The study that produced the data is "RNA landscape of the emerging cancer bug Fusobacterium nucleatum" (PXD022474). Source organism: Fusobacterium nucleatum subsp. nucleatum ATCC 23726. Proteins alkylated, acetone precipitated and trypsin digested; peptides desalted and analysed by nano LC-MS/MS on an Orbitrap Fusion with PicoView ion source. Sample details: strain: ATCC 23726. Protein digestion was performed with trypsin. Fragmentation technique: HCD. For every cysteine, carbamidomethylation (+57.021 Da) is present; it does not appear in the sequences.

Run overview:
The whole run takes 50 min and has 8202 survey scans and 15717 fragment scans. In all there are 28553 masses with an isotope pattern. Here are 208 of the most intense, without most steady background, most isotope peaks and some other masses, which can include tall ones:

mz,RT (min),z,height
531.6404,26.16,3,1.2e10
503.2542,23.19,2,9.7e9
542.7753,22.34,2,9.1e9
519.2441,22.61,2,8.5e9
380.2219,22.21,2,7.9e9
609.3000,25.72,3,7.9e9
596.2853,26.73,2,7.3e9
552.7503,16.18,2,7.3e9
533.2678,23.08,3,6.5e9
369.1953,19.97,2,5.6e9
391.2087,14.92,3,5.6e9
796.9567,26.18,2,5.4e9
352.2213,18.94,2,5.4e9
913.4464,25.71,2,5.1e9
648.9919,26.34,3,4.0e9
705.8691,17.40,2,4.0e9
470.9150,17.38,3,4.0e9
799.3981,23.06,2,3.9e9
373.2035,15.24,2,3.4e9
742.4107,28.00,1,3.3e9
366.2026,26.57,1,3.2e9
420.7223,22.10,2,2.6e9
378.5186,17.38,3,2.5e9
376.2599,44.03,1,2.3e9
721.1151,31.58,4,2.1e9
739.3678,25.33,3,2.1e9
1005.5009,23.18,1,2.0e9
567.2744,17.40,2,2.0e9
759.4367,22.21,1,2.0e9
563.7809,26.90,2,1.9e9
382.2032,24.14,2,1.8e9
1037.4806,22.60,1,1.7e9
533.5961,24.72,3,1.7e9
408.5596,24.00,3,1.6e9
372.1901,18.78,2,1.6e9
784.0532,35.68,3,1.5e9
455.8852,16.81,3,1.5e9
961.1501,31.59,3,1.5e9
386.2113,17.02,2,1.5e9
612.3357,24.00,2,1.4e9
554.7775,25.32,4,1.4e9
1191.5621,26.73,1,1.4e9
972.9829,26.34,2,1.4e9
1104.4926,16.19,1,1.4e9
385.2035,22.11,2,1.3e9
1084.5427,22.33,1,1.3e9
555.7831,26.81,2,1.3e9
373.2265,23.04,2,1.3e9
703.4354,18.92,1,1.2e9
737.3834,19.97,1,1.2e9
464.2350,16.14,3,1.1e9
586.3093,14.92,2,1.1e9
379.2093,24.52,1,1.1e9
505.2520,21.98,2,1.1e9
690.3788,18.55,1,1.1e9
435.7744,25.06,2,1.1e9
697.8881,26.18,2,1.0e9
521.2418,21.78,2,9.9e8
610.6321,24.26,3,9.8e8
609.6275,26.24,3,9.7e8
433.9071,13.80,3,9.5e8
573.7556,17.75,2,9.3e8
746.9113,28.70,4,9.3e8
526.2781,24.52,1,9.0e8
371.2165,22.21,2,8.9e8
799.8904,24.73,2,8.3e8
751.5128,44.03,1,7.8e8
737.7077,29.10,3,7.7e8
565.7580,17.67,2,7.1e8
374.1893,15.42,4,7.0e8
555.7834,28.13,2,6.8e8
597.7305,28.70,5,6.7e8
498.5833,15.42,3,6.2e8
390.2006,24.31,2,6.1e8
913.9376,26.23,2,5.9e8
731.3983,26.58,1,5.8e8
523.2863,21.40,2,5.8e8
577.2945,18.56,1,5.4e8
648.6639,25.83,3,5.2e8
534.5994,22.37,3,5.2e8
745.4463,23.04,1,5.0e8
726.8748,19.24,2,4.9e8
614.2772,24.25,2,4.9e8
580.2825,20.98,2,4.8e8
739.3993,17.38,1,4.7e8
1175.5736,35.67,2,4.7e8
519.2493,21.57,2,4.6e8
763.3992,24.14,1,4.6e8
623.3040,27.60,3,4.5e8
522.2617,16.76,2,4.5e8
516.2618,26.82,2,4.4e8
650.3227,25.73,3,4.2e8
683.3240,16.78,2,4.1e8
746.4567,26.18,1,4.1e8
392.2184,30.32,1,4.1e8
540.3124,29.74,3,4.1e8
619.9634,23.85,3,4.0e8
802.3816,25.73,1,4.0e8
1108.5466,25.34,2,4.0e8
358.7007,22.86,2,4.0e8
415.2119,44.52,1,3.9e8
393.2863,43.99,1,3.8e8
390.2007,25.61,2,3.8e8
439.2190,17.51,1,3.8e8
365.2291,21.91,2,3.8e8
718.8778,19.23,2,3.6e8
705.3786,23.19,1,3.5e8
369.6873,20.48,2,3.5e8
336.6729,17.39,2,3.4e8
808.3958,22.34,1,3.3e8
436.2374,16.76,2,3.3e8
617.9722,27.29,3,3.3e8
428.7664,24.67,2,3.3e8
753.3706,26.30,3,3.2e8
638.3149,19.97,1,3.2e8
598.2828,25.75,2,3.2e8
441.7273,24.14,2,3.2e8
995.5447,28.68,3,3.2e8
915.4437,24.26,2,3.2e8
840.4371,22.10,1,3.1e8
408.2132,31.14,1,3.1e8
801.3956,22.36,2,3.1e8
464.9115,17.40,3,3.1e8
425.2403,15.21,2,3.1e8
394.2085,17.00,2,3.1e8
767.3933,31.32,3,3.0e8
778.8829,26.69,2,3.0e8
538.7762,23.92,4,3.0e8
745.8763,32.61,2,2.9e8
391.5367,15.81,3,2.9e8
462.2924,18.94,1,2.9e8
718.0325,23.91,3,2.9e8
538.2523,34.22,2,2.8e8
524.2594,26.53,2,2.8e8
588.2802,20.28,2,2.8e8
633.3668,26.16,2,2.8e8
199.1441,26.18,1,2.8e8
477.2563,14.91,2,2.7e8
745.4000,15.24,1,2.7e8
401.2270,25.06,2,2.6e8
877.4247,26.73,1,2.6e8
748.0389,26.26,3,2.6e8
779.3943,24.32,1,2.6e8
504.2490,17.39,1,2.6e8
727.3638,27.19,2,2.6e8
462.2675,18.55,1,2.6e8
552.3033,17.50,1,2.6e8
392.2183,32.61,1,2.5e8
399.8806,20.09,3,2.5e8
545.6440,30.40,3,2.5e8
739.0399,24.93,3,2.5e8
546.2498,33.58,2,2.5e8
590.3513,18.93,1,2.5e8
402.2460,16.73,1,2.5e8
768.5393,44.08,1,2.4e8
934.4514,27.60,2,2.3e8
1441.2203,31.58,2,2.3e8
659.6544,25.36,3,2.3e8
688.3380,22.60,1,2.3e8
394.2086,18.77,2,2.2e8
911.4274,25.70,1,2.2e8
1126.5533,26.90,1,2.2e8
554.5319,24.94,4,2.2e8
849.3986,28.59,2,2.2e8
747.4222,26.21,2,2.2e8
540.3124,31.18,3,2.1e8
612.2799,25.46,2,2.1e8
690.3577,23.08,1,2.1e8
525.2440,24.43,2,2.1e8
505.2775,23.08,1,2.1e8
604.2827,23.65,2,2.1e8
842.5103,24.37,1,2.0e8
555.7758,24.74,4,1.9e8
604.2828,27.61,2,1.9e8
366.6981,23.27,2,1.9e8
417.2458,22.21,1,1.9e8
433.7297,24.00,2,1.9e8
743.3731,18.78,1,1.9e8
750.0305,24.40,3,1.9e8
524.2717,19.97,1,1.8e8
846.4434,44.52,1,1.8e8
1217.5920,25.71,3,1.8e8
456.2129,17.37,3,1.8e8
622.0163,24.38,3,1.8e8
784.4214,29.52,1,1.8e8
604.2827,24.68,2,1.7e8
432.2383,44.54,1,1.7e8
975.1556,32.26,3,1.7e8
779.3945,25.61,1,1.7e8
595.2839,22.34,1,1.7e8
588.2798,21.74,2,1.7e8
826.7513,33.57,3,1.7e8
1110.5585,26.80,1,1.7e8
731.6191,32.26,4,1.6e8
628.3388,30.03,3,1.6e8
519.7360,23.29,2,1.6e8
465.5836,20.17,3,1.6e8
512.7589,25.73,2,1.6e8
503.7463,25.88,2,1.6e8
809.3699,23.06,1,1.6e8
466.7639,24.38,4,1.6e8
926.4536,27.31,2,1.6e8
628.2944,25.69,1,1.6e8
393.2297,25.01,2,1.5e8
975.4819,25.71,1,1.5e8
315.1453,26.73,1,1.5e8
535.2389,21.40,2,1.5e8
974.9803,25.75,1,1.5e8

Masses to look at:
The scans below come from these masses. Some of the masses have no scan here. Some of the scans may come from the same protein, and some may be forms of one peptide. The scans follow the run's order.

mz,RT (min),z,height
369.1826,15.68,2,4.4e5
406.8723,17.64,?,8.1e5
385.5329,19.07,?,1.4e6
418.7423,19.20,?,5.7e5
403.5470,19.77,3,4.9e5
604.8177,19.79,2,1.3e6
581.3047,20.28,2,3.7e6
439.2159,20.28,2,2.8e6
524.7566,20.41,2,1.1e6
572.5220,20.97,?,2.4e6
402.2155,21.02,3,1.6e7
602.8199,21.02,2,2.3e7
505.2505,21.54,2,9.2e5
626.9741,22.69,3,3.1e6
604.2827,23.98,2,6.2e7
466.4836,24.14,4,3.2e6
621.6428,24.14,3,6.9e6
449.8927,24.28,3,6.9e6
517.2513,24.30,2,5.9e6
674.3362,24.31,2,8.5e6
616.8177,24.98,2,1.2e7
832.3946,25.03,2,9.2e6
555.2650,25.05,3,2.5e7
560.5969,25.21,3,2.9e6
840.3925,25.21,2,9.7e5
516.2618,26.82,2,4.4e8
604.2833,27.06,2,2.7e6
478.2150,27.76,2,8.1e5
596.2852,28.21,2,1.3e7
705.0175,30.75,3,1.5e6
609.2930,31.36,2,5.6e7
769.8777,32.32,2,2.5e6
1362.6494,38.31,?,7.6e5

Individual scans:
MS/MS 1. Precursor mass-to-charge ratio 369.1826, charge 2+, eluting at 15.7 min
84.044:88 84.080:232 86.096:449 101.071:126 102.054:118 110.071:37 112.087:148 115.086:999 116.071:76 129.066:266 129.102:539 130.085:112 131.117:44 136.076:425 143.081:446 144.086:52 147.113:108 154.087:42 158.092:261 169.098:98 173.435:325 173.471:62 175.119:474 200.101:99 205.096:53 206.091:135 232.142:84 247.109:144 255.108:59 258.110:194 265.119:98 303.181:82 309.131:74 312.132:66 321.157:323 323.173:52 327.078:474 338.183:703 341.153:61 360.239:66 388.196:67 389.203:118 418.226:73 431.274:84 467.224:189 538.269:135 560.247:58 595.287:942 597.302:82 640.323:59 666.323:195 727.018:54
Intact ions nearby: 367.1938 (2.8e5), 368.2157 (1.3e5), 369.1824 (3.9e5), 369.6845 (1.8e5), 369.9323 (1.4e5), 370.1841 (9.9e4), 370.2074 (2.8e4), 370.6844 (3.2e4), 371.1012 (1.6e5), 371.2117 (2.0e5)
Peptide call: AAGAEYR (high, 99%)
Source protein: Major outer membrane protein (HMPREF0397_1003, D5RCR8)
Assignments: y1 at 175.119 | y2 at 338.183 | y3 at 467.224 | y4 at 538.269 | y5 at 595.287 | y6 at 666.323 | b2 at 143.081 | b3 at 200.101 | y1-NH3 at 158.092 | y2-NH3 at 321.157 | a2 at 115.086 | int. AG-CO at 101.071 | int. AG at 129.066 | int. GAE at 258.110 | Imm-E-H2O at 84.044 | Imm-E at 102.054 | Imm-R-NH3 at 112.087 | Imm-Y at 136.076 | b2 13C at 144.086

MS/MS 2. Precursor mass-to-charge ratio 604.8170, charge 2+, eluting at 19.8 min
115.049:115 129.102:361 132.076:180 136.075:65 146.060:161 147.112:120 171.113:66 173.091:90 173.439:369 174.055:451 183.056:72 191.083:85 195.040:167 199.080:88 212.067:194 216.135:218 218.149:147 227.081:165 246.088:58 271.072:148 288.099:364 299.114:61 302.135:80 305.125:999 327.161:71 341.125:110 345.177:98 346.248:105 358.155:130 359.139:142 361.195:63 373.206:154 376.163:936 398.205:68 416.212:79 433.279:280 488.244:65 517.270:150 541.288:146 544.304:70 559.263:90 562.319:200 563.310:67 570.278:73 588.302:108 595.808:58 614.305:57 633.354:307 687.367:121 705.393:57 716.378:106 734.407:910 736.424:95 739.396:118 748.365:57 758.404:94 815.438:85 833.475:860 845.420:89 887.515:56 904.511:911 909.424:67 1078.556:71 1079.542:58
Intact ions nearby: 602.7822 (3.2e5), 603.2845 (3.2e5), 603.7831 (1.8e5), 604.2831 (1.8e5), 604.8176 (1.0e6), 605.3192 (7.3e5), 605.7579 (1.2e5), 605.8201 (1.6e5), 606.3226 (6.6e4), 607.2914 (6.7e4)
Peptide call: NW(kyn)AVTAESKAK (fairly high, 90%)
Source protein: Major outer membrane protein (HMPREF0397_1003, D5RCR8)
Assignments: y1 at 147.112 | y2 at 218.149 | y3 at 346.248 | y4 at 433.279 | y5 at 562.319 | y6 at 633.354 | y7 at 734.407 | y8 at 833.475 | y9 at 904.511 | b2 at 305.125 | b3 at 376.163 | y1-H2O at 129.102 | y5-H2O at 544.304 | b2-NH3 at 288.099 | b3-H2O at 358.155 | b3-NH3 at 359.139 | precursor-H2O++ at 595.808 | int. AV at 171.113 | int. TA at 173.091 | int. SK at 216.135 | int. TAE at 302.135 | int. ESK at 345.177 | int. AESK at 416.212

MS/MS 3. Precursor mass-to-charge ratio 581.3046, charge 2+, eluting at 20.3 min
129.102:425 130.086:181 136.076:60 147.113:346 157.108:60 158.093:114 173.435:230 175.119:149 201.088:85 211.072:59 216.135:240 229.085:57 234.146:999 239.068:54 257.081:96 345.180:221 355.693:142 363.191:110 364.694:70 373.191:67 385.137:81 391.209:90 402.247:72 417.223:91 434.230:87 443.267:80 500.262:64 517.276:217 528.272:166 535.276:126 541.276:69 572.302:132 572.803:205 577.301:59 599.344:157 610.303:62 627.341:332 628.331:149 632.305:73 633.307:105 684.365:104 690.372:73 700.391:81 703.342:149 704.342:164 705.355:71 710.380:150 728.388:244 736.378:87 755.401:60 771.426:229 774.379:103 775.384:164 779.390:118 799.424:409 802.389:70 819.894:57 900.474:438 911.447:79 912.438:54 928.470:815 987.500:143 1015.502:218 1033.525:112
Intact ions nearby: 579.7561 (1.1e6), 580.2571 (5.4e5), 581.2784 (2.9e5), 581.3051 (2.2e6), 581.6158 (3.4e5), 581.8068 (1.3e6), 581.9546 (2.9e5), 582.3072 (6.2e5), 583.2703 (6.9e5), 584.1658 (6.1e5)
Peptide call: RNWAVTAESK (high, 99%)
Source protein: Major outer membrane protein (HMPREF0397_1003, D5RCR8)
Assignments: y1 at 147.113 | y2 at 234.146 | y3 at 363.191 | y4 at 434.230 | y5 at 535.276 | b4 at 528.272 | b5 at 627.341 | b6 at 728.388 | b6++ at 364.694 | b7 at 799.424 | b8 at 928.470 | b9 at 1015.502 | y1-H2O at 129.102 | y1-NH3 at 130.086 | y2-H2O at 216.135 | y3-H2O at 345.180 | y9-H2O at 987.500 | b6-H2O at 710.380 | b6-H2O++ at 355.693 | b7-H2O++ at 391.209 | b8-NH3 at 911.447 | a5 at 599.344 | a6 at 700.391 | a7 at 771.426 | a8 at 900.474 | precursor-H2O++ at 572.302 | int. AE at 201.088

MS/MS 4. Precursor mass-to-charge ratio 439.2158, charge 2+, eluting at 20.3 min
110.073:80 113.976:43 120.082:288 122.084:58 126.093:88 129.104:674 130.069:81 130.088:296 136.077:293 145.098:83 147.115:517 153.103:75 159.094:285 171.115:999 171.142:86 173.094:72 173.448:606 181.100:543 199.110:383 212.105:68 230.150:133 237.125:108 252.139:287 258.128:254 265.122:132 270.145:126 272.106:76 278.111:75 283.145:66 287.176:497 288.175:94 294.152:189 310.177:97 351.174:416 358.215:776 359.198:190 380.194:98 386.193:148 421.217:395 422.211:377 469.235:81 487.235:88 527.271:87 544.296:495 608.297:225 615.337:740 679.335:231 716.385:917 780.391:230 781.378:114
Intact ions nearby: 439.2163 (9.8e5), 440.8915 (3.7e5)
Peptide call: PTAWAGM(ox)K (high, 99%)
Source protein: Major outer membrane protein (HMPREF0397_1003, D5RCR8)
Assignments: y1 at 147.115 | y2 at 294.152 | y3 at 351.174 | y4 at 422.211 | y5 at 608.297 | y6 at 679.335 | y7 at 780.391 | b2 at 199.110 | b3 at 270.145 | b5 at 527.271 | y1-H2O at 129.104 | y1-NH3 at 130.088 | y3-CH4SO at 287.176 | y4-CH4SO at 358.215 | y5-CH4SO at 544.296 | y6-CH4SO at 615.337 | y7-CH4SO at 716.385 | b2-H2O at 181.100 | b3-H2O at 252.139 | a2 at 171.115 | Imm-W at 159.094

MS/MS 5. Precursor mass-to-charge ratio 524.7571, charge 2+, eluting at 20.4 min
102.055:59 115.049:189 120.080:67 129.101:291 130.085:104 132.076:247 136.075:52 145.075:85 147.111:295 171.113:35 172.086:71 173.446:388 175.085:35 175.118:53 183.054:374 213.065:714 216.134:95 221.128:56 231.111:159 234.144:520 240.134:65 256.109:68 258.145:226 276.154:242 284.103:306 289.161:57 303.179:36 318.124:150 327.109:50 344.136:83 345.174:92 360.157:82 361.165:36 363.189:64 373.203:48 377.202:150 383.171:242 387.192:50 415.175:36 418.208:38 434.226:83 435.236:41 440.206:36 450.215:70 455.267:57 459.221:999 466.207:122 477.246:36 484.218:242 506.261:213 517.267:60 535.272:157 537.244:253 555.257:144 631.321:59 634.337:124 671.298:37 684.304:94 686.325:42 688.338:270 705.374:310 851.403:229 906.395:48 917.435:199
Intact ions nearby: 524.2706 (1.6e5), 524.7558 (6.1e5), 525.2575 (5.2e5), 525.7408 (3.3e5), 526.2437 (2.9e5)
Against scan 3, the neutral mass is about 113.10 Da lighter. Shared peaks include scan 3's y1, y2, y3, y4 and y5. Moved by the same mass: scan 3's b4 to 415.175 (b3 here), b7 to 686.325 (b6 here).
Peptide call: (carb)-NWAVTAESK (fairly high, 85%)
Source protein: Major outer membrane protein (HMPREF0397_1003, D5RCR8)
Assignments: y1 at 147.111 | y2 at 234.144 | y3 at 363.189 | y4 at 434.226 | y5 at 535.272 | y6 at 634.337 | y7 at 705.374 | b2 at 344.136 | b3 at 415.175 | b6 at 686.325 | y1-H2O at 129.101 | y1-NH3 at 130.085 | y2-H2O at 216.134 | y3-H2O at 345.174 | y5-H2O at 517.267 | y7-NH3 at 688.338 | b2-NH3 at 327.109 | Imm-E at 102.055

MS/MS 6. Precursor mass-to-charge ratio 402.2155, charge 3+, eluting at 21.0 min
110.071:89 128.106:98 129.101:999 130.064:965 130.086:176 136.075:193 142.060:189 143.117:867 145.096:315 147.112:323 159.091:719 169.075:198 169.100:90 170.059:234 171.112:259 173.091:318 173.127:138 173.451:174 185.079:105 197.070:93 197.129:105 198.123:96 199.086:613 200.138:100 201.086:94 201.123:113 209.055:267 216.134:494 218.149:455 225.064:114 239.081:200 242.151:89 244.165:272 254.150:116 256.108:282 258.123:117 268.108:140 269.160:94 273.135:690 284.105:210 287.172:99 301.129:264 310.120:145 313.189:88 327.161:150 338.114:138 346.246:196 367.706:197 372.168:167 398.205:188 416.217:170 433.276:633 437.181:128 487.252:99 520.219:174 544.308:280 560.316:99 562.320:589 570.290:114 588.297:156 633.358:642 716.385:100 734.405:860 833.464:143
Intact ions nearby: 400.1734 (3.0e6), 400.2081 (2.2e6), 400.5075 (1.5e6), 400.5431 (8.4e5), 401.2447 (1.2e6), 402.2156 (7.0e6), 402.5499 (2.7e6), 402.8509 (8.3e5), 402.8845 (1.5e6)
Relative to scan 2, this peptide measures about 3.99 Da lighter. The peaks in common include that scan's y1, y2, y3, y4, y5, y6 and y7. Shifted by that mass: that scan's b2 to 301.129, b3 to 372.168.
Peptide call: NWAVTAESKAK (high, 99%)
Source protein: Major outer membrane protein (HMPREF0397_1003, D5RCR8)
Assignments: y1 at 147.112 | y2 at 218.149 | y3 at 346.246 | y4 at 433.276 | y5 at 562.320 | y6 at 633.358 | y7 at 734.405 | y7++ at 367.706 | b2 at 301.129 | b3 at 372.168 | y1-H2O at 129.101 | y1-NH3 at 130.086 | y2-H2O at 200.138 | y2-NH3 at 201.123 | y5-H2O at 544.308 | b2-NH3 at 284.105 | a2 at 273.135 | int. SKA-H2O at 269.160 | int. SKA at 287.172 | int. AESK at 416.217 | Imm-W at 159.091

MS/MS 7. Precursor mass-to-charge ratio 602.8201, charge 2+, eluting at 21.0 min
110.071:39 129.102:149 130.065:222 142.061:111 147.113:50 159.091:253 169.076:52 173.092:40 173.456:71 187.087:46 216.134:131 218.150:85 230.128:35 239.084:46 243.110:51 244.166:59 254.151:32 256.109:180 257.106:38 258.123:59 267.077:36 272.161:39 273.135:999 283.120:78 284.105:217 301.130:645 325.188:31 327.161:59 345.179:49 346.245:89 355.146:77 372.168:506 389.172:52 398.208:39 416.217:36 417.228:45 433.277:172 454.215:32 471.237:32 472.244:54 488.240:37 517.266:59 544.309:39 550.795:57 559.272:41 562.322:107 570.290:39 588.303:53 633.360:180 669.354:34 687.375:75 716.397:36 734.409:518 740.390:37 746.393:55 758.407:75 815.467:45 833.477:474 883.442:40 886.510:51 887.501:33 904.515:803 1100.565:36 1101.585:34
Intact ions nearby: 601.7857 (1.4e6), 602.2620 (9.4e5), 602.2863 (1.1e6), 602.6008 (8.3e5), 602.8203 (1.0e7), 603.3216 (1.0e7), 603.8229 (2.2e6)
The same neutral mass as scan 6, in a different charge state and at about the same time. Shared peaks include that scan's b3, y1, y2, y3, y4, y5, y6 and y7.
Peptide call: NWAVTAESKAK (high, 99%)
Source protein: Major outer membrane protein (HMPREF0397_1003, D5RCR8)
Assignments: y1 at 147.113 | y2 at 218.150 | y3 at 346.245 | y4 at 433.277 | y5 at 562.322 | y6 at 633.360 | y7 at 734.409 | y8 at 833.477 | y9 at 904.515 | b2 at 301.130 | b3 at 372.168 | b4 at 471.237 | y1-H2O at 129.102 | y5-H2O at 544.309 | y7-H2O at 716.397 | y8-H2O at 815.467 | y9-H2O at 886.510 | b2-H2O at 283.120 | b2-NH3 at 284.105 | b3-NH3 at 355.146 | b4-NH3 at 454.215 | a2 at 273.135 | int. TA at 173.092 | int. SK at 216.134 | int. WA-CO at 230.128 | int. AVT-H2O at 254.151 | int. WA at 258.123 | int. AVT at 272.161 | int. ESK at 345.179 | int. AESK at 416.217 | Imm-W at 159.091

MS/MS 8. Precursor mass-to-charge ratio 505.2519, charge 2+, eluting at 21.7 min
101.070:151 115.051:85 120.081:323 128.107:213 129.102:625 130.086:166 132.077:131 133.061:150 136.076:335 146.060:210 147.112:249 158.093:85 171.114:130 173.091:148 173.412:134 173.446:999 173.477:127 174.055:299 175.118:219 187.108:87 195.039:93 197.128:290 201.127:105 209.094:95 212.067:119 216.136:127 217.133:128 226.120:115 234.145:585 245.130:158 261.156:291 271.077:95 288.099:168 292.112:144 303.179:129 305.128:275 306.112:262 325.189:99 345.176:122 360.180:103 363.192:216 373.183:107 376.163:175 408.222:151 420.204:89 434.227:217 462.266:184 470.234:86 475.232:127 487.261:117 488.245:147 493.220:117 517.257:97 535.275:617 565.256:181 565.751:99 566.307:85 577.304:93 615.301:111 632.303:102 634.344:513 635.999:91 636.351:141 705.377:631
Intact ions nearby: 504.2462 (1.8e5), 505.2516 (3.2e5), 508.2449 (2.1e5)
Relative to scan 2, the neutral mass is about 199.13 Da lighter. Recurring here: scan 2's b2, b3 and y1. Shifted by that mass: scan 2's y4 to 234.145 (y2 here), y5 to 363.192 (y3 here), y6 to 434.227 (y4 here), y7 to 535.275 (y5 here), y8 to 634.344 (y6 here).
Peptide call: NW(kyn)AVTAESK (fairly high, 90%)
Source protein: Major outer membrane protein (HMPREF0397_1003, D5RCR8)
Assignments: y1 at 147.112 | y2 at 234.145 | y3 at 363.192 | y4 at 434.227 | y5 at 535.275 | y6 at 634.344 | y7 at 705.377 | b2 at 305.128 | b3 at 376.163 | b4 at 475.232 | y1-H2O at 129.102 | y1-NH3 at 130.086 | y2-H2O at 216.136 | y3-H2O at 345.176 | y5-H2O at 517.257 | b2-NH3 at 288.099

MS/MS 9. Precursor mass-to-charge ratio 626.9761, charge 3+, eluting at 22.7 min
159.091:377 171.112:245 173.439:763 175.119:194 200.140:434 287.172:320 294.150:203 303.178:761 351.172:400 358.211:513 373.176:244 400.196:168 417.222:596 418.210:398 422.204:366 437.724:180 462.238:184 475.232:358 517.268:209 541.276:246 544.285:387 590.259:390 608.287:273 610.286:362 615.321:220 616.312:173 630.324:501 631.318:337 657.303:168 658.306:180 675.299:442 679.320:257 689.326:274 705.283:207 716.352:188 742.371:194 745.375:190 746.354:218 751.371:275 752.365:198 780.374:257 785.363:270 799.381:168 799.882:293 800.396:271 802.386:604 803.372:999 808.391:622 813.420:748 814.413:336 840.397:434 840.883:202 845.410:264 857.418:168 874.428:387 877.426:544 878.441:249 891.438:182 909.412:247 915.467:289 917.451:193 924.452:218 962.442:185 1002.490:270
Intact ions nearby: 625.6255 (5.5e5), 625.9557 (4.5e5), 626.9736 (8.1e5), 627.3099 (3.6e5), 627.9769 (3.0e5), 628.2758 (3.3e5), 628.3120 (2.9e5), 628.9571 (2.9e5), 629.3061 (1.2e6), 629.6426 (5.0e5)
Peptide call: AKNWRW(diox)QPTAWAGM(ox)K (low, 45%); alternatively AKNW(diox)RWQPTAWAGM(ox)K (low, 45%)
These differ only in where the modification sits.
Source protein: Major outer membrane protein (HMPREF0397_1003, D5RCR8)
Assignments for the leading candidate: y2 at 294.150 | y3 at 351.172 | y4 at 422.204 | y5 at 608.287 | y6 at 679.320 | y7 at 780.374 | y8 at 877.426 | y13++ at 840.397 | b2 at 200.140 | b6 at 874.428 | b6++ at 437.724 | b7 at 1002.490 | y3-CH4SO at 287.172 | y4-CH4SO at 358.211 | y5-CH4SO at 544.285 | y13-CH4SO++ at 808.391 | b6-NH3 at 857.418 | b8-H2O++ at 541.276 | int. NWRW(diox) at 675.299 | Imm-W at 159.091

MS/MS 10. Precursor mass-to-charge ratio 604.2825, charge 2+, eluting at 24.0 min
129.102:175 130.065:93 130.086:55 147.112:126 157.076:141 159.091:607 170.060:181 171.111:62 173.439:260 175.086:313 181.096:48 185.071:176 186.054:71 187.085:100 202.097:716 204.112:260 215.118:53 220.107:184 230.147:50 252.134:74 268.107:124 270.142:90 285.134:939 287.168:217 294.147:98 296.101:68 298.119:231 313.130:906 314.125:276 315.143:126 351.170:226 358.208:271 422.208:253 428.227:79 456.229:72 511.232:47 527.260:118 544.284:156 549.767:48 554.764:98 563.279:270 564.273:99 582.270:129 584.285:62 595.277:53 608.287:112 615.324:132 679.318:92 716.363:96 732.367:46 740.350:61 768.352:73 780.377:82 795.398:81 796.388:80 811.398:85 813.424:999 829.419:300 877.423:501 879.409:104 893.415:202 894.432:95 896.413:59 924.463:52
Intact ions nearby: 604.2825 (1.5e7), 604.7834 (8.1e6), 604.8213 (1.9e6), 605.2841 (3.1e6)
Peptide call: WQPTAWAGM(diox)K (very low, 20%); alternatively WQPTAW(diox)AGMK (very low, 20%)
These differ only in where the modification sits.
Source protein: Major outer membrane protein (HMPREF0397_1003, D5RCR8), if the peptide is right
Assignments for the leading candidate: y1 at 147.112 | y8 at 893.415 | y9++ at 511.232 | b2 at 315.143 | b5 at 584.285 | y1-H2O at 129.102 | y1-NH3 at 130.086 | b2-NH3 at 298.119 | precursor-H2O++ at 595.277 | Imm-W at 159.091

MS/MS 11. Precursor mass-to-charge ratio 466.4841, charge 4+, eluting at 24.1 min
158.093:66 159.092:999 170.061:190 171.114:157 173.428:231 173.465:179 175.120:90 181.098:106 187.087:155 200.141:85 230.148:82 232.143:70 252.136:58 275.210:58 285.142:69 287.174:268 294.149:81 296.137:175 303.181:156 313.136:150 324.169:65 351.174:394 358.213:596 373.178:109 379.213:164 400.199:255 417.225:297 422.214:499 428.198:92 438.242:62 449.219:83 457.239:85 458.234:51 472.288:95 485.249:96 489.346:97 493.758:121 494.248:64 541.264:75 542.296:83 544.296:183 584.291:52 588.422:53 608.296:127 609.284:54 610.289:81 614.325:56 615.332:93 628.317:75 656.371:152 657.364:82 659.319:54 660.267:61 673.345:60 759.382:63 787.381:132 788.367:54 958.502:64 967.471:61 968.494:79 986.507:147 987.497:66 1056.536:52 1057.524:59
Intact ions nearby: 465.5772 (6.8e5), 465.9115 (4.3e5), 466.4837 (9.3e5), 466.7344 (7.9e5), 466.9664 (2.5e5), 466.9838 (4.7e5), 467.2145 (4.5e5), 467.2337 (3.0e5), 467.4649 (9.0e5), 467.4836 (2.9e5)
Compared with scan 4, this peptide measures about 985.49 Da heavier. Recurring here: that scan's y2, y3, y4 and y5.
Peptide call: AKNWRW(ox)QPTAWAGM(ox)K (medium, 65%); alternatively AKNW(ox)RWQPTAWAGM(ox)K (very low, 10%)
These differ only in where the modification sits.
Source protein: Major outer membrane protein (HMPREF0397_1003, D5RCR8), if the peptide is right
Assignments for the leading candidate: y2 at 294.149 | y3 at 351.174 | y4 at 422.214 | y5 at 608.296 | b2 at 200.141 | b5 at 656.371 | b7 at 986.507 | b7++ at 493.758 | b10++ at 628.317 | y3-CH4SO at 287.174 | y4-CH4SO at 358.213 | y5-CH4SO at 544.296 | y5-NH3++ at 296.137 | y6-CH4SO at 615.332 | y9-H2O at 987.497 | y9-H2O++ at 494.248 | y11-H2O++ at 673.345 | b7-H2O at 968.494 | b7-NH3++ at 485.249 | b9-NH3++ at 584.291 | int. W(ox)QP at 428.198 | int. NWR at 457.239 | Imm-W at 159.092

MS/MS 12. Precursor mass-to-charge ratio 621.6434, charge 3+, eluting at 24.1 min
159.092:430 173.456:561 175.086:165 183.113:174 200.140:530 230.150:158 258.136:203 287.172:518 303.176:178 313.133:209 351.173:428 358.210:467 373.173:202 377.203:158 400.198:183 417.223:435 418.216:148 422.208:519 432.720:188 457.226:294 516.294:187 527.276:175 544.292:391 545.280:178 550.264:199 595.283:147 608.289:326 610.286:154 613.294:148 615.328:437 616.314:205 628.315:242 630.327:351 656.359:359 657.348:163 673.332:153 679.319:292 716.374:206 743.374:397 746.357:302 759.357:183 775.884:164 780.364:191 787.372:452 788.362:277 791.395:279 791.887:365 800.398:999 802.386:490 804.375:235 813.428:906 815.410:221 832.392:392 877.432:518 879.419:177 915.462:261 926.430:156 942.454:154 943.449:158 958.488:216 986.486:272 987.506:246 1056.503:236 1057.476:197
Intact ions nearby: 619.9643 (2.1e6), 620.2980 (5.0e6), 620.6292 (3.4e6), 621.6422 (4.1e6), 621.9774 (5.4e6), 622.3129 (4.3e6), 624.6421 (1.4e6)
Compared with scan 4, this peptide measures about 985.49 Da heavier. Recurring here: scan 4's y3, y4 and y5.
Peptide call: AKNWRW(ox)QPTAWAGM(ox)K (low, 60%); alternatively AKNW(ox)RWQPTAWAGM(ox)K (very low, 10%)
These differ only in where the modification sits.
Source protein: Major outer membrane protein (HMPREF0397_1003, D5RCR8), if the peptide is right
Assignments for the leading candidate: y3 at 351.173 | y4 at 422.208 | y5 at 608.289 | y6 at 679.319 | y7 at 780.364 | y8 at 877.432 | y13++ at 832.392 | b2 at 200.140 | b5 at 656.359 | b7 at 986.486 | b10++ at 628.315 | y2-CH4SO at 230.150 | y3-CH4SO at 287.172 | y4-CH4SO at 358.210 | y6-CH4SO at 615.328 | y7-CH4SO at 716.374 | y8-CH4SO at 813.428 | y10-H2O++ at 595.283 | y11-H2O++ at 673.332 | y13-CH4SO++ at 800.398 | b2-NH3 at 183.113 | Imm-W at 159.092

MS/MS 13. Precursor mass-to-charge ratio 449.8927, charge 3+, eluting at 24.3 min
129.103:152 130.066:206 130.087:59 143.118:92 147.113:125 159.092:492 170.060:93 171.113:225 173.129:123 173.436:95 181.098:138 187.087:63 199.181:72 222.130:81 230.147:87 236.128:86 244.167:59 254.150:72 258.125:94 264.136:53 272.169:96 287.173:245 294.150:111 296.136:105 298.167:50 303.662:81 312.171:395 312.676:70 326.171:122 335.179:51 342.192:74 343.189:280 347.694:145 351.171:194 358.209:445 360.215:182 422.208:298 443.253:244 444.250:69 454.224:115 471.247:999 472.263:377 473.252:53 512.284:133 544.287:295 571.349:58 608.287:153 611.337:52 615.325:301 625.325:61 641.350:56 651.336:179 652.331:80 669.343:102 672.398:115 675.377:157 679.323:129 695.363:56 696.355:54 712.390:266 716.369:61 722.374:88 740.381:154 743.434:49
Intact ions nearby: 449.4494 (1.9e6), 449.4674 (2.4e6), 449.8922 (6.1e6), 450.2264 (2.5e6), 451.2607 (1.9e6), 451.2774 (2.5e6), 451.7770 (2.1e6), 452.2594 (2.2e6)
Compared with scan 4, the neutral mass is about 470.24 Da heavier. Shared peaks include scan 4's y1, y2, y3, y4, y5 and y6. Shifted by that mass: that scan's b2 to 669.343 (b5 here), b3 to 740.381 (b6 here).
Peptide call: RWQPTAWAGM(ox)K (high, 99%)
Source protein: Major outer membrane protein (HMPREF0397_1003, D5RCR8)
Assignments: y1 at 147.113 | y2 at 294.150 | y3 at 351.171 | y4 at 422.208 | y5 at 608.287 | y6 at 679.323 | b2 at 343.189 | b3 at 471.247 | b3++ at 236.128 | b5 at 669.343 | b5++ at 335.179 | b6 at 740.381 | y1-H2O at 129.103 | y1-NH3 at 130.087 | y3-CH4SO at 287.173 | y4-CH4SO at 358.209 | y5-CH4SO at 544.287 | y5-NH3++ at 296.136 | y6-CH4SO at 615.325 | b3-NH3 at 454.224 | b5-H2O at 651.336 | b5-H2O++ at 326.171 | b6-H2O at 722.374 | a3 at 443.253 | a5 at 641.350 | a6 at 712.390 | int. AW at 258.125 | Imm-W at 159.092

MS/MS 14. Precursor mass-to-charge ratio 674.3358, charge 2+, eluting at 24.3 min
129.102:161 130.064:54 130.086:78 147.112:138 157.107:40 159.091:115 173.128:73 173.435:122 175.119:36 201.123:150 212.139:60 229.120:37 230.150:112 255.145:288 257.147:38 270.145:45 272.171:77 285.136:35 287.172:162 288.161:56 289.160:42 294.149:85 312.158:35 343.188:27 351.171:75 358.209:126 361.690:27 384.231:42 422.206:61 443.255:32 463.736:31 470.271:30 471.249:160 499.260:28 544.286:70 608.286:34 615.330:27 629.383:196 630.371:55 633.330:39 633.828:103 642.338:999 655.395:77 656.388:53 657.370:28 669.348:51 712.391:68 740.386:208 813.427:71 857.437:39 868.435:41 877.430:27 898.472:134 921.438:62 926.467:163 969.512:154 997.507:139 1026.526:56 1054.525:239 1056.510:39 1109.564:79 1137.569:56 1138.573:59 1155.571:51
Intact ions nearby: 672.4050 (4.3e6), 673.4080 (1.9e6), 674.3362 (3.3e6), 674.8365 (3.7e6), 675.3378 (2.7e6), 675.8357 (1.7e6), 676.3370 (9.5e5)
Same neutral mass as scan 13, in a different charge state and at about the same time. Shared peaks include that scan's b3, b5, b6, y1, y2, y3, y4 and y5.
Peptide call: RWQPTAWAGM(ox)K (high, 99%)
Source protein: Major outer membrane protein (HMPREF0397_1003, D5RCR8)
Assignments: y1 at 147.112 | y2 at 294.149 | y3 at 351.171 | y4 at 422.206 | y5 at 608.286 | y8 at 877.430 | b2 at 343.188 | b3 at 471.249 | b5 at 669.348 | b6 at 740.386 | b7 at 926.467 | b7++ at 463.736 | b8 at 997.507 | b8++ at 499.260 | b9 at 1054.525 | y1-H2O at 129.102 | y1-NH3 at 130.086 | y2-CH4SO at 230.150 | y3-CH4SO at 287.172 | y4-CH4SO at 358.209 | y5-CH4SO at 544.286 | y6-CH4SO at 615.330 | y8-CH4SO at 813.427 | b6-H2O++ at 361.690 | b10-CH4SO at 1137.569 | a3 at 443.255 | a6 at 712.391 | a7 at 898.472 | a8 at 969.512 | a9 at 1026.526 | precursor-CH4SO++ at 642.338 | int. PTA at 270.145 | Imm-W at 159.091 | b10-CH4SO 13C at 1138.573

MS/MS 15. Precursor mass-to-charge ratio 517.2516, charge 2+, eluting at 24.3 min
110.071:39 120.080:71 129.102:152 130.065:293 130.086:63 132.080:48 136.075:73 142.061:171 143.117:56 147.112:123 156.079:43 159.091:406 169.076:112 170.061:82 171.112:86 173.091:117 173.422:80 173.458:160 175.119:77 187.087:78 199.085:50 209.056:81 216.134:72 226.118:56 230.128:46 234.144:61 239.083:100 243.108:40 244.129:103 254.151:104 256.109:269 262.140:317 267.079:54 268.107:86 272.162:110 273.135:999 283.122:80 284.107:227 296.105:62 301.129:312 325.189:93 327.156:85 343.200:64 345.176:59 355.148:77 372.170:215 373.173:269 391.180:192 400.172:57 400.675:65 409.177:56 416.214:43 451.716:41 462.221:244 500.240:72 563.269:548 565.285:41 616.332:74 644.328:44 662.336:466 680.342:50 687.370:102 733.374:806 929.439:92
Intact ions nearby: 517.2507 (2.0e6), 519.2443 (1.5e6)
Compared with scan 6, the neutral mass is about 171.14 Da lighter. Shared peaks include that scan's b2, b3 and y1. Shifted by that mass: that scan's y4 to 262.140 (y2 here), y5 to 391.180 (y3 here), y6 to 462.221 (y4 here), y7 to 563.269 (y5 here).
Peptide call: NWAVTAES(fo)K (fairly high, 90%)
Source protein: Major outer membrane protein (HMPREF0397_1003, D5RCR8)
Assignments: y1 at 147.112 | y2 at 262.140 | y3 at 391.180 | y4 at 462.221 | y5 at 563.269 | y6 at 662.336 | y7 at 733.374 | b2 at 301.129 | b3 at 372.170 | y1-H2O at 129.102 | y1-NH3 at 130.086 | y2-H2O at 244.129 | y3-H2O at 373.173 | y6-H2O at 644.328 | y8-NH3++ at 451.716 | b2-H2O at 283.122 | b2-NH3 at 284.107 | a2 at 273.135 | int. AV-CO at 143.117 | int. AV at 171.112 | int. TA at 173.091 | int. AVT-H2O at 254.151 | int. AVT at 272.162 | int. AVTA at 343.200 | Imm-W at 159.091

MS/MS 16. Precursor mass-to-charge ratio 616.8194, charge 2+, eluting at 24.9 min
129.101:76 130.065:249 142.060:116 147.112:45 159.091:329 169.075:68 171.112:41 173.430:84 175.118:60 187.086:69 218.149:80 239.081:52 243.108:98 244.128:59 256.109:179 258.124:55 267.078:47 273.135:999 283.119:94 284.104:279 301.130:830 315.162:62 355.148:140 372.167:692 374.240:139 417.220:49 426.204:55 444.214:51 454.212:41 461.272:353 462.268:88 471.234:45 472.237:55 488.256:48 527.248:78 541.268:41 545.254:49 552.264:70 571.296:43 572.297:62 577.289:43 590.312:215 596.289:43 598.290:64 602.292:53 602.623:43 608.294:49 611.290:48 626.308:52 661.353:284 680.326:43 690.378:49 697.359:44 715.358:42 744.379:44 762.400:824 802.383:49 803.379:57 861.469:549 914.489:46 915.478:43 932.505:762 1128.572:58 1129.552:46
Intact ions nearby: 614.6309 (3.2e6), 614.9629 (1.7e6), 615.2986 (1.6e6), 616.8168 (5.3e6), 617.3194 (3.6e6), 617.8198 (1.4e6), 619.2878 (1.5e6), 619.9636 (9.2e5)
Against scan 7, the neutral mass is about 28.00 Da heavier. Recurring here: scan 7's b2, b3, b4, y1 and y2. Shifted by that mass: scan 7's y3 to 374.240, y4 to 461.272, y5 to 590.312, y6 to 661.353, y7 to 762.400.
Peptide call: NWAVTAESK(fo)AK (fairly high, 90%)
Source protein: Major outer membrane protein (HMPREF0397_1003, D5RCR8)
Assignments: y1 at 147.112 | y2 at 218.149 | y3 at 374.240 | y4 at 461.272 | y5 at 590.312 | y6 at 661.353 | y7 at 762.400 | y8 at 861.469 | y9 at 932.505 | b2 at 301.130 | b3 at 372.167 | b4 at 471.234 | y1-H2O at 129.101 | y9-H2O at 914.489 | y9-NH3 at 915.478 | b2-H2O at 283.119 | b2-NH3 at 284.104 | b4-NH3 at 454.212 | a2 at 273.135 | int. AV at 171.112 | int. SK(fo) at 244.128 | int. WA at 258.124 | Imm-W at 159.091

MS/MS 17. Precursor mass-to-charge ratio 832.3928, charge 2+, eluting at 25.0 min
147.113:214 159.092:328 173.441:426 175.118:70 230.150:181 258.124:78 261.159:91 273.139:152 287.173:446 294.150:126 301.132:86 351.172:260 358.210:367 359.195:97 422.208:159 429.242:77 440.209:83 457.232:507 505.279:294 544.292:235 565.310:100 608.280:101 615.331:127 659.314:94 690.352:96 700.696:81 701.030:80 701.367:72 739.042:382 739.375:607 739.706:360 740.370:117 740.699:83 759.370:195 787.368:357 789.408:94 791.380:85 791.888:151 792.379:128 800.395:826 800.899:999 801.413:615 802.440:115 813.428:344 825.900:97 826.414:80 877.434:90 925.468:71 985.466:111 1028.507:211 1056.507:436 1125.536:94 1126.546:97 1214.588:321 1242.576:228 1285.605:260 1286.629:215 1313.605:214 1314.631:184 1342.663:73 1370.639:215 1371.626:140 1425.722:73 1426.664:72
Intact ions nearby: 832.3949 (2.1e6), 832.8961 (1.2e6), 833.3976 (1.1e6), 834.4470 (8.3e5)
Compared with scan 14, the neutral mass is about 316.11 Da heavier. Shared peaks include scan 14's y1, y2, y3, y4, y5 and y8. Moved by the same mass: that scan's b2 to 659.314 (b4 here), b3 to 787.368 (b5 here), b5 to 985.466 (b7 here), b6 to 1056.507 (b8 here), b7 to 1242.576 (b9 here).
Peptide call: NWRW(ox)QPTAWAGM(ox)K (fairly high, 90%)
Source protein: Major outer membrane protein (HMPREF0397_1003, D5RCR8)
Assignments: y1 at 147.113 | y2 at 294.150 | y3 at 351.172 | y4 at 422.208 | y5 at 608.280 | y8 at 877.434 | b2 at 301.132 | b3 at 457.232 | b4 at 659.314 | b5 at 787.368 | b7 at 985.466 | b8 at 1056.507 | b9 at 1242.576 | b10 at 1313.605 | b11 at 1370.639 | y2-CH4SO at 230.150 | y3-CH4SO at 287.173 | y4-CH4SO at 358.210 | y5-CH4SO at 544.292 | y6-CH4SO at 615.331 | y8-CH4SO at 813.428 | b3-NH3 at 440.209 | a2 at 273.139 | a3 at 429.242 | a5 at 759.370 | a8 at 1028.507 | a9 at 1214.588 | precursor-CH4SO++ at 800.395 | Imm-W at 159.092 | precursor-CH4SO++ 13C at 800.899

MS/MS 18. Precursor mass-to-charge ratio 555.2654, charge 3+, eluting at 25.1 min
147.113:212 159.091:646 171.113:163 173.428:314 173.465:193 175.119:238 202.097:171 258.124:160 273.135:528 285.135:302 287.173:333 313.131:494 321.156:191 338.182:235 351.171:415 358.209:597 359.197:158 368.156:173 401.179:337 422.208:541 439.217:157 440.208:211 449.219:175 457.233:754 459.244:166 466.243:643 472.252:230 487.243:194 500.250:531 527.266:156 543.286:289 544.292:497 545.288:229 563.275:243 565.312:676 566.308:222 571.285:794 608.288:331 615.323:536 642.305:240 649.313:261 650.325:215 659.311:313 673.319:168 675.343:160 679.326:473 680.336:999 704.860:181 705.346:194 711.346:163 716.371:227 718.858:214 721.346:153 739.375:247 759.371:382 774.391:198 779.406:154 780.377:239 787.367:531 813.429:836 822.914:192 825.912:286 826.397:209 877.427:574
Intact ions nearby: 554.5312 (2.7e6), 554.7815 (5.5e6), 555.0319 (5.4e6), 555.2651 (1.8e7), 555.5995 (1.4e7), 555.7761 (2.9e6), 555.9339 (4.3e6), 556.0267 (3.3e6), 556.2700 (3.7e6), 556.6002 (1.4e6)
The same neutral mass as scan 17, at another charge and at about the same time. The peaks in common include that scan's b3, b4, b5, y1, y3, y4, y5 and y8.
Peptide call: NWRW(ox)QPTAWAGM(ox)K (fairly high, 90%)
Source protein: Major outer membrane protein (HMPREF0397_1003, D5RCR8)
Assignments: y1 at 147.113 | y3 at 351.171 | y4 at 422.208 | y5 at 608.288 | y6 at 679.326 | y7 at 780.377 | y8 at 877.427 | y8++ at 439.217 | b3 at 457.233 | b4 at 659.311 | b5 at 787.367 | y3-CH4SO at 287.173 | y4-CH4SO at 358.209 | y5-CH4SO at 544.292 | y6-CH4SO at 615.323 | y7-CH4SO at 716.371 | y8-CH4SO at 813.429 | b3-NH3 at 440.208 | a2 at 273.135 | a5 at 759.371 | int. RW(ox)Q at 487.243 | int. PTAWA at 527.266 | int. WRW(ox)Q at 673.319 | Imm-W at 159.091

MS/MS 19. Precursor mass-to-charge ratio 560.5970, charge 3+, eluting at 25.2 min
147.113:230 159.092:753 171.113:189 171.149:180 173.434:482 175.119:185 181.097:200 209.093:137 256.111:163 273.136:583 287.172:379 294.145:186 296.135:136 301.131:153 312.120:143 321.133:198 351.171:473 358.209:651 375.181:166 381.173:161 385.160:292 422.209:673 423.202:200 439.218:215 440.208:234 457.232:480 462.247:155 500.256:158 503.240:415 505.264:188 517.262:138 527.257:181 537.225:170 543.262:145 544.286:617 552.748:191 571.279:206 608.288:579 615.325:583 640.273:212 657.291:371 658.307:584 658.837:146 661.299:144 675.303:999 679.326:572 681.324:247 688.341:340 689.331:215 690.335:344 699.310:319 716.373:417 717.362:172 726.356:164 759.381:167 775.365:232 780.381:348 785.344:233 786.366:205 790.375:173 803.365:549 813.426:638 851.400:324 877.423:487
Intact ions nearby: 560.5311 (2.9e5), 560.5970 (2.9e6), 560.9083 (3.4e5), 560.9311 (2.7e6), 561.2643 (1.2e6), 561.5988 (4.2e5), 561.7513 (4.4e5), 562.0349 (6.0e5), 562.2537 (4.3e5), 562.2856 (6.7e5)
Against scan 18, the neutral mass is about 15.99 Da heavier. Recurring here: that scan's y1, y3, y4, y5, y6, y7, y8 and y8++. Moved by the same mass: that scan's b4 to 675.303, b5 to 803.365.
Peptide call: NWRW(diox)QPTAWAGM(ox)K (fairly high, 90%)
Source protein: Major outer membrane protein (HMPREF0397_1003, D5RCR8)
Assignments: y1 at 147.113 | y2 at 294.145 | y3 at 351.171 | y4 at 422.209 | y5 at 608.288 | y6 at 679.326 | y7 at 780.381 | y8 at 877.423 | y8++ at 439.218 | y9++ at 503.240 | y11++ at 690.335 | b2 at 301.131 | b3 at 457.232 | b4 at 675.303 | b5 at 803.365 | y3-CH4SO at 287.172 | y4-CH4SO at 358.209 | y5-NH3++ at 296.135 | y6-CH4SO at 615.325 | y7-CH4SO at 716.373 | y8-CH4SO at 813.426 | y11-H2O++ at 681.324 | b3-NH3 at 440.208 | b4-H2O at 657.291 | b5-H2O at 785.344 | a2 at 273.136 | a5 at 775.365 | int. RW(diox) at 375.181 | Imm-W at 159.092

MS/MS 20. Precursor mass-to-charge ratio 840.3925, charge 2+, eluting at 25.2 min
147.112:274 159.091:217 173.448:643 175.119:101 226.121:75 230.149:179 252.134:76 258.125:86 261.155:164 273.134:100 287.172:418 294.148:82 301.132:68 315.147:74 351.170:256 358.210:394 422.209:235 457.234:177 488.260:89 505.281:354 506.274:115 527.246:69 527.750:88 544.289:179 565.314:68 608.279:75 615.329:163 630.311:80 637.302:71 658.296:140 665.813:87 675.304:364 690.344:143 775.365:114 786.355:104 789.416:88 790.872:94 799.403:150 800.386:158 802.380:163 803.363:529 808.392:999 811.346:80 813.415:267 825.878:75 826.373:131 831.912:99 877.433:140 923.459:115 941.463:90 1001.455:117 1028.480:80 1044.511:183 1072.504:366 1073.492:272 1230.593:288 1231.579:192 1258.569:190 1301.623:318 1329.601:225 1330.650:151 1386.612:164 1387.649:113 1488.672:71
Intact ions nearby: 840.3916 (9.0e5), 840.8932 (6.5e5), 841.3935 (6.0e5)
The same neutral mass as scan 19, at another charge and at about the same time. Recurring here: that scan's b4, b5, y1, y2, y3, y4, y5 and y8.
Peptide call: NWRW(diox)QPTAWAGM(ox)K (fairly high, 90%)
Source protein: Major outer membrane protein (HMPREF0397_1003, D5RCR8)
Assignments: y1 at 147.112 | y2 at 294.148 | y3 at 351.170 | y4 at 422.209 | y5 at 608.279 | y8 at 877.433 | b2 at 301.132 | b3 at 457.234 | b4 at 675.304 | b5 at 803.363 | b7 at 1001.455 | b8 at 1072.504 | b9 at 1258.569 | b10 at 1329.601 | b11 at 1386.612 | y2-CH4SO at 230.149 | y3-CH4SO at 287.172 | y4-CH4SO at 358.210 | y5-CH4SO at 544.289 | y6-CH4SO at 615.329 | b8-H2O++ at 527.750 | a2 at 273.134 | a5 at 775.365 | a10 at 1301.623 | precursor-CH4SO++ at 808.392 | int. WAG at 315.147 | Imm-W at 159.091

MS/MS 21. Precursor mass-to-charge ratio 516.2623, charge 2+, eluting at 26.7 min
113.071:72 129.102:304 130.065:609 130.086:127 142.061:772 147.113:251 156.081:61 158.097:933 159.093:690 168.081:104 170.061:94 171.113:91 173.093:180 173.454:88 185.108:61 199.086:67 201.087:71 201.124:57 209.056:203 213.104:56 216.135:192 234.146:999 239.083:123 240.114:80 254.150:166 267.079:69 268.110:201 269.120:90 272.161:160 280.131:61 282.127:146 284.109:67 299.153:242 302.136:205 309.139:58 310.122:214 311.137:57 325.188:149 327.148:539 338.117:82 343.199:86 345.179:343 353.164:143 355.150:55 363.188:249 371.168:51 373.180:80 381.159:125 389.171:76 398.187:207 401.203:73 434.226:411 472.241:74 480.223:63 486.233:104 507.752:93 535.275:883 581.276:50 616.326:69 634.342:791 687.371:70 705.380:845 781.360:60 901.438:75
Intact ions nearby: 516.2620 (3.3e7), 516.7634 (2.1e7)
Peptide call: (+26)-NWAVTAESK (very low, 35%)
Source protein: Major outer membrane protein (HMPREF0397_1003, D5RCR8), if the peptide is right
Assignments: y1 at 147.113 | y2 at 234.146 | y3 at 363.188 | y4 at 434.226 | y5 at 535.275 | y6 at 634.342 | y7 at 705.380 | b2 at 327.148 | b3 at 398.187 | y1-H2O at 129.102 | y1-NH3 at 130.086 | y2-H2O at 216.135 | y3-H2O at 345.179 | y6-H2O at 616.326 | y7-H2O at 687.371 | b2-H2O at 309.139 | b2-NH3 at 310.122 | b3-NH3 at 381.159 | b4-NH3 at 480.223 | b5-NH3 at 581.276 | b7-NH3 at 781.360 | a1 at 113.071 | a2 at 299.153 | precursor-NH3++ at 507.752 | int. AV at 171.113 | int. TA at 173.093 | int. AE at 201.087 | int. VT at 201.124 | int. AVT-H2O at 254.150 | int. AVT at 272.161 | int. TAE at 302.136 | int. AVTA at 343.199 | int. TAES at 389.171 | int. VTAE at 401.203 | Imm-W at 159.093

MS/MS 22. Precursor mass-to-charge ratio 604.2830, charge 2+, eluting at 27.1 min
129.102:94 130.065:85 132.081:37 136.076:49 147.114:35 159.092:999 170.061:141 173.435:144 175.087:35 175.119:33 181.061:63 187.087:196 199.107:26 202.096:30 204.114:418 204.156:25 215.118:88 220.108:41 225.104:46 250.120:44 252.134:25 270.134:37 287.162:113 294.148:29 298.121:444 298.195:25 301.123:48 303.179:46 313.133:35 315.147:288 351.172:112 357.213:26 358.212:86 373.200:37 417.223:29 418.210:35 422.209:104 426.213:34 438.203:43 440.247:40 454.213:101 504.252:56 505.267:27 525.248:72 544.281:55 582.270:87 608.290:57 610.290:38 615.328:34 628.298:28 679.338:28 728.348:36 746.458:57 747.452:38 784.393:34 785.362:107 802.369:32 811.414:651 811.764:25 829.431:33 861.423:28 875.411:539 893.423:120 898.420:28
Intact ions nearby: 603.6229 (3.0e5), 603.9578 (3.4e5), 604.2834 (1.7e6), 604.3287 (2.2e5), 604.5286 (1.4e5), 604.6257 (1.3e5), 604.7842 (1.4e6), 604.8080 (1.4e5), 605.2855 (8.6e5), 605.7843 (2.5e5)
Peptide call: no peptide assigned

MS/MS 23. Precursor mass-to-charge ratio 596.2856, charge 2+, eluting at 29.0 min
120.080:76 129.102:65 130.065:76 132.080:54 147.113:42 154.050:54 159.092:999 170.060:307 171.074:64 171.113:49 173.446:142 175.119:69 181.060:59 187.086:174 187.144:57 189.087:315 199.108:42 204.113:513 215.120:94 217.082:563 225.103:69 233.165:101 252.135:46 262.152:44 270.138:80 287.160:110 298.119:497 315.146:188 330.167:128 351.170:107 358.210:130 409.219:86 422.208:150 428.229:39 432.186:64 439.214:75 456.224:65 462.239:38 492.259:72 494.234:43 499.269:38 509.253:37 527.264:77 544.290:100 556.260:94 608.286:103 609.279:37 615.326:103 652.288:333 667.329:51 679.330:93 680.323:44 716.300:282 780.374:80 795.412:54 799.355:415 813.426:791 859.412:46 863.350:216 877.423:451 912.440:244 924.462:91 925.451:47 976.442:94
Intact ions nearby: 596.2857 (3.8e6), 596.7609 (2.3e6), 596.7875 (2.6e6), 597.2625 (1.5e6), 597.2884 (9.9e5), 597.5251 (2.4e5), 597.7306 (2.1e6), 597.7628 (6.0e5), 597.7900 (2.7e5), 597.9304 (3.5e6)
Relative to scan 13, the neutral mass is about 156.10 Da lighter. The peaks in common include scan 13's y1, y3, y4, y5 and y6. Shifted by that mass: that scan's b3 to 315.146 (b2 here).
Peptide call: WQPTAWAGM(ox)K (high, 99%)
Source protein: Major outer membrane protein (HMPREF0397_1003, D5RCR8)
Assignments: y1 at 147.113 | y3 at 351.170 | y4 at 422.208 | y5 at 608.286 | y6 at 679.330 | y7 at 780.374 | y8 at 877.423 | y8++ at 439.214 | b2 at 315.146 | y1-H2O at 129.102 | y4-CH4SO at 358.210 | y5-CH4SO at 544.290 | y6-CH4SO at 615.326 | y8-CH4SO at 813.426 | y8-H2O at 859.412 | y9-H2O++ at 494.234 | b2-NH3 at 298.119 | int. PTAW at 456.224 | int. PTAWA at 527.264 | Imm-W at 159.092

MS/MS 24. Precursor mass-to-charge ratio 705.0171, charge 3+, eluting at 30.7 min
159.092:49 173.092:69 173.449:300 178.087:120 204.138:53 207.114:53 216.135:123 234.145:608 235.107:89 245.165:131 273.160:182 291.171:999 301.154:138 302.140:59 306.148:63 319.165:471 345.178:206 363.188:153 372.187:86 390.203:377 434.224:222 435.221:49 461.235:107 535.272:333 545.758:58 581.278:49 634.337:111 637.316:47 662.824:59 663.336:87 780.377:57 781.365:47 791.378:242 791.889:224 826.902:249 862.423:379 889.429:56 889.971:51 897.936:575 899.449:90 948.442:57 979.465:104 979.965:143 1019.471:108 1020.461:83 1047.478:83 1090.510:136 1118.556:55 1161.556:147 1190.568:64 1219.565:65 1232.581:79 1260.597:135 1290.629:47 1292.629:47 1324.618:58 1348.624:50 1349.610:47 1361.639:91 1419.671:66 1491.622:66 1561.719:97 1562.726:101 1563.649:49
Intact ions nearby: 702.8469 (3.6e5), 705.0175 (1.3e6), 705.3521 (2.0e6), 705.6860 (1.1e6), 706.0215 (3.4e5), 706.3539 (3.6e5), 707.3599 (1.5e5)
Compared with scan 3, this peptide measures about 951.43 Da heavier. The peaks in common include that scan's y2, y3, y4 and y5.
Peptide call: (ac)-LYAAAGAEYRNWAVTAESK (fairly high, 85%)
Source protein: Major outer membrane protein (HMPREF0397_1003, D5RCR8)
Assignments: y2 at 234.145 | y3 at 363.188 | y4 at 434.224 | y5 at 535.272 | y6 at 634.337 | y11++ at 662.824 | y14++ at 791.378 | y15++ at 826.902 | y16++ at 862.423 | y17++ at 897.936 | y18++ at 979.465 | b2 at 319.165 | b3 at 390.203 | b4 at 461.235 | y2-H2O at 216.135 | y3-H2O at 345.178 | y3-H2O++ at 173.092 | y17-NH3++ at 889.429 | b2-H2O at 301.154 | b3-H2O at 372.187 | b14-NH3 at 1561.719 | b14-NH3++ at 781.365 | a2 at 291.171 | int. YA-CO at 207.114 | int. YA at 235.107 | Imm-W at 159.092 | y18++ 13C at 979.965 | b14-NH3 13C at 1562.726

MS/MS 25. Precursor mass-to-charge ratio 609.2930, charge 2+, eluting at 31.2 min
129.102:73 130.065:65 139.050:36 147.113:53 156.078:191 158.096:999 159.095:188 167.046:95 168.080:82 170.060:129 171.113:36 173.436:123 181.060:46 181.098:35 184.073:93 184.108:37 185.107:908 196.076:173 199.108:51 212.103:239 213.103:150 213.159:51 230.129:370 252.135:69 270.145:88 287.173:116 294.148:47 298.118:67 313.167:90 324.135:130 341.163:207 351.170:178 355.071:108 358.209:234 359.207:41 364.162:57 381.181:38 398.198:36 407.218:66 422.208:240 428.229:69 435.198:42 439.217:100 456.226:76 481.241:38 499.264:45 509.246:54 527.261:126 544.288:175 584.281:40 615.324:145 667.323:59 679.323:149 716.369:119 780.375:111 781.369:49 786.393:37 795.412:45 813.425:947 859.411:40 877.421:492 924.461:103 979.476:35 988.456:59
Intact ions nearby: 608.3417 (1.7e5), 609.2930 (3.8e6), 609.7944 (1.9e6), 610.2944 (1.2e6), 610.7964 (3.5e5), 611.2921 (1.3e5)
Relative to scan 23, this peptide measures about 26.01 Da heavier. The peaks in common include scan 23's y1, y3, y4, y6, y7, y8 and y8++. Shifted by that mass: that scan's b2 to 341.163.
Peptide call: (+26)-WQPTAWAGM(ox)K (medium, 70%)
Source protein: Major outer membrane protein (HMPREF0397_1003, D5RCR8), if the peptide is right
Assignments: y1 at 147.113 | y2 at 294.148 | y3 at 351.170 | y4 at 422.208 | y6 at 679.323 | y7 at 780.375 | y8 at 877.421 | y8++ at 439.217 | b1 at 213.103 | b2 at 341.163 | y1-H2O at 129.102 | y3-CH4SO at 287.173 | y4-CH4SO at 358.209 | y5-CH4SO at 544.288 | y6-CH4SO at 615.324 | y8-CH4SO at 813.425 | y8-H2O at 859.411 | y8-CH4SO++ at 407.218 | y9-NH3 at 988.456 | b2-NH3 at 324.135 | a1 at 185.107 | a2 at 313.167 | int. PTA-H2O at 252.135 | int. PTA at 270.145 | int. PTAW at 456.226 | int. PTAWA at 527.261 | int. PTAWAG at 584.281

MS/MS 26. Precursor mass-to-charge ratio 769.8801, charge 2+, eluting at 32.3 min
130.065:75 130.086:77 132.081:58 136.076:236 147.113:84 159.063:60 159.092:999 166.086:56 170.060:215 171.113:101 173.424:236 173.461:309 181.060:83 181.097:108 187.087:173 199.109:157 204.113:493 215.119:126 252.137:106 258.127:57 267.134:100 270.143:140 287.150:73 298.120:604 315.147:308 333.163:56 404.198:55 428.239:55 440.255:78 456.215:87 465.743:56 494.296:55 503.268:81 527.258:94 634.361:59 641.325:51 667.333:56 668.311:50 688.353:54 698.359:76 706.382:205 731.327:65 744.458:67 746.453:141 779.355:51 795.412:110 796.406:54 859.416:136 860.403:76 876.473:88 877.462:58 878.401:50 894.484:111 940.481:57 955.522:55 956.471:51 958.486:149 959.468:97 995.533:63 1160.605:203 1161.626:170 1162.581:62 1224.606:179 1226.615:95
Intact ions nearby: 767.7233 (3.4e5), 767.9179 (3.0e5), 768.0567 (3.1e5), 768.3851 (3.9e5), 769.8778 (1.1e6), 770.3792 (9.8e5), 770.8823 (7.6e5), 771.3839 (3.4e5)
Against scan 23, the neutral mass is about 347.19 Da heavier. Shared peaks include that scan's b2. Moved by the same mass: that scan's y1 to 494.296 (y4 here), y3 to 698.359 (y6 here), y8 to 1224.606 (y11 here).
Peptide call: WQPTAWAGM(ox)KVTF (high, 98%)
Source protein: Major outer membrane protein (HMPREF0397_1003, D5RCR8)
Assignments: y1 at 166.086 | y2 at 267.134 | y4 at 494.296 | y5 at 641.325 | y6 at 698.359 | y11 at 1224.606 | b2 at 315.147 | y11-CH4SO at 1160.605 | b2-NH3 at 298.120 | a2 at 287.150 | int. PTA-H2O at 252.137 | int. PTA at 270.143 | int. AGM(ox)K at 404.198 | int. PTAWA at 527.258 | Imm-W at 159.092

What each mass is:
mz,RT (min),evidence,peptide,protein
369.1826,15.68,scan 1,AAGAEYR,Major outer membrane protein (D5RCR8)
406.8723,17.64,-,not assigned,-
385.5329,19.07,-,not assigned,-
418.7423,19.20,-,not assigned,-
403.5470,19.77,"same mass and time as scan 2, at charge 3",NW(kyn)AVTAESKAK,Major outer membrane protein (D5RCR8)
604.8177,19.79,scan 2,NW(kyn)AVTAESKAK,Major outer membrane protein (D5RCR8)
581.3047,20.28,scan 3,RNWAVTAESK,Major outer membrane protein (D5RCR8)
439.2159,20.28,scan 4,PTAWAGM(ox)K,Major outer membrane protein (D5RCR8)
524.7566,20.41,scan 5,(carb)-NWAVTAESK,Major outer membrane protein (D5RCR8)
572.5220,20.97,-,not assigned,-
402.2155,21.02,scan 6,NWAVTAESKAK,Major outer membrane protein (D5RCR8)
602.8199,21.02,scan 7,NWAVTAESKAK,Major outer membrane protein (D5RCR8)
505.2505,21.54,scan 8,NW(kyn)AVTAESK,Major outer membrane protein (D5RCR8)
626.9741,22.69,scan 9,AKNWRW(diox)QPTAWAGM(ox)K (site uncertain),Major outer membrane protein (D5RCR8)
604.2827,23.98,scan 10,WQPTAWAGM(diox)K (only a guess),"Major outer membrane protein (D5RCR8), if the peptide is right"
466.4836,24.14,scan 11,AKNWRW(ox)QPTAWAGM(ox)K (uncertain),"Major outer membrane protein (D5RCR8), if the peptide is right"
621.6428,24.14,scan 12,AKNWRW(ox)QPTAWAGM(ox)K (uncertain),"Major outer membrane protein (D5RCR8), if the peptide is right"
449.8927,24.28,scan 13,RWQPTAWAGM(ox)K,Major outer membrane protein (D5RCR8)
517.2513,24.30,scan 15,NWAVTAES(fo)K,Major outer membrane protein (D5RCR8)
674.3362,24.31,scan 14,RWQPTAWAGM(ox)K,Major outer membrane protein (D5RCR8)
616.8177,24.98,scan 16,NWAVTAESK(fo)AK,Major outer membrane protein (D5RCR8)
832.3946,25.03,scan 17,NWRW(ox)QPTAWAGM(ox)K,Major outer membrane protein (D5RCR8)
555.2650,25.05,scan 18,NWRW(ox)QPTAWAGM(ox)K,Major outer membrane protein (D5RCR8)
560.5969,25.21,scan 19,NWRW(diox)QPTAWAGM(ox)K,Major outer membrane protein (D5RCR8)
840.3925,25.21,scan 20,NWRW(diox)QPTAWAGM(ox)K,Major outer membrane protein (D5RCR8)
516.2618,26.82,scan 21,(+26)-NWAVTAESK (only a guess),"Major outer membrane protein (D5RCR8), if the peptide is right"
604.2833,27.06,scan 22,not assigned,-
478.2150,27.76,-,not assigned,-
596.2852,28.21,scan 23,WQPTAWAGM(ox)K,Major outer membrane protein (D5RCR8)
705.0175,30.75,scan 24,(ac)-LYAAAGAEYRNWAVTAESK,Major outer membrane protein (D5RCR8)
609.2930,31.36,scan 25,(+26)-WQPTAWAGM(ox)K (uncertain),"Major outer membrane protein (D5RCR8), if the peptide is right"
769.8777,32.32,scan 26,WQPTAWAGM(ox)KVTF,Major outer membrane protein (D5RCR8)
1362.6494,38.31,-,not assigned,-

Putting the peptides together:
- Scans 1, 2, 3, 4, 5, 6, 7, 8, 9, 13, 14, 15, 16, 17, 18, 19, 20, 23, 24 and 26: 11 peptides of Major outer membrane protein (HMPREF0397_1003, D5RCR8). These scans cover residues 332-368 of its 368 residues. Scans 10, 11, 12, 21 and 25 may belong here too.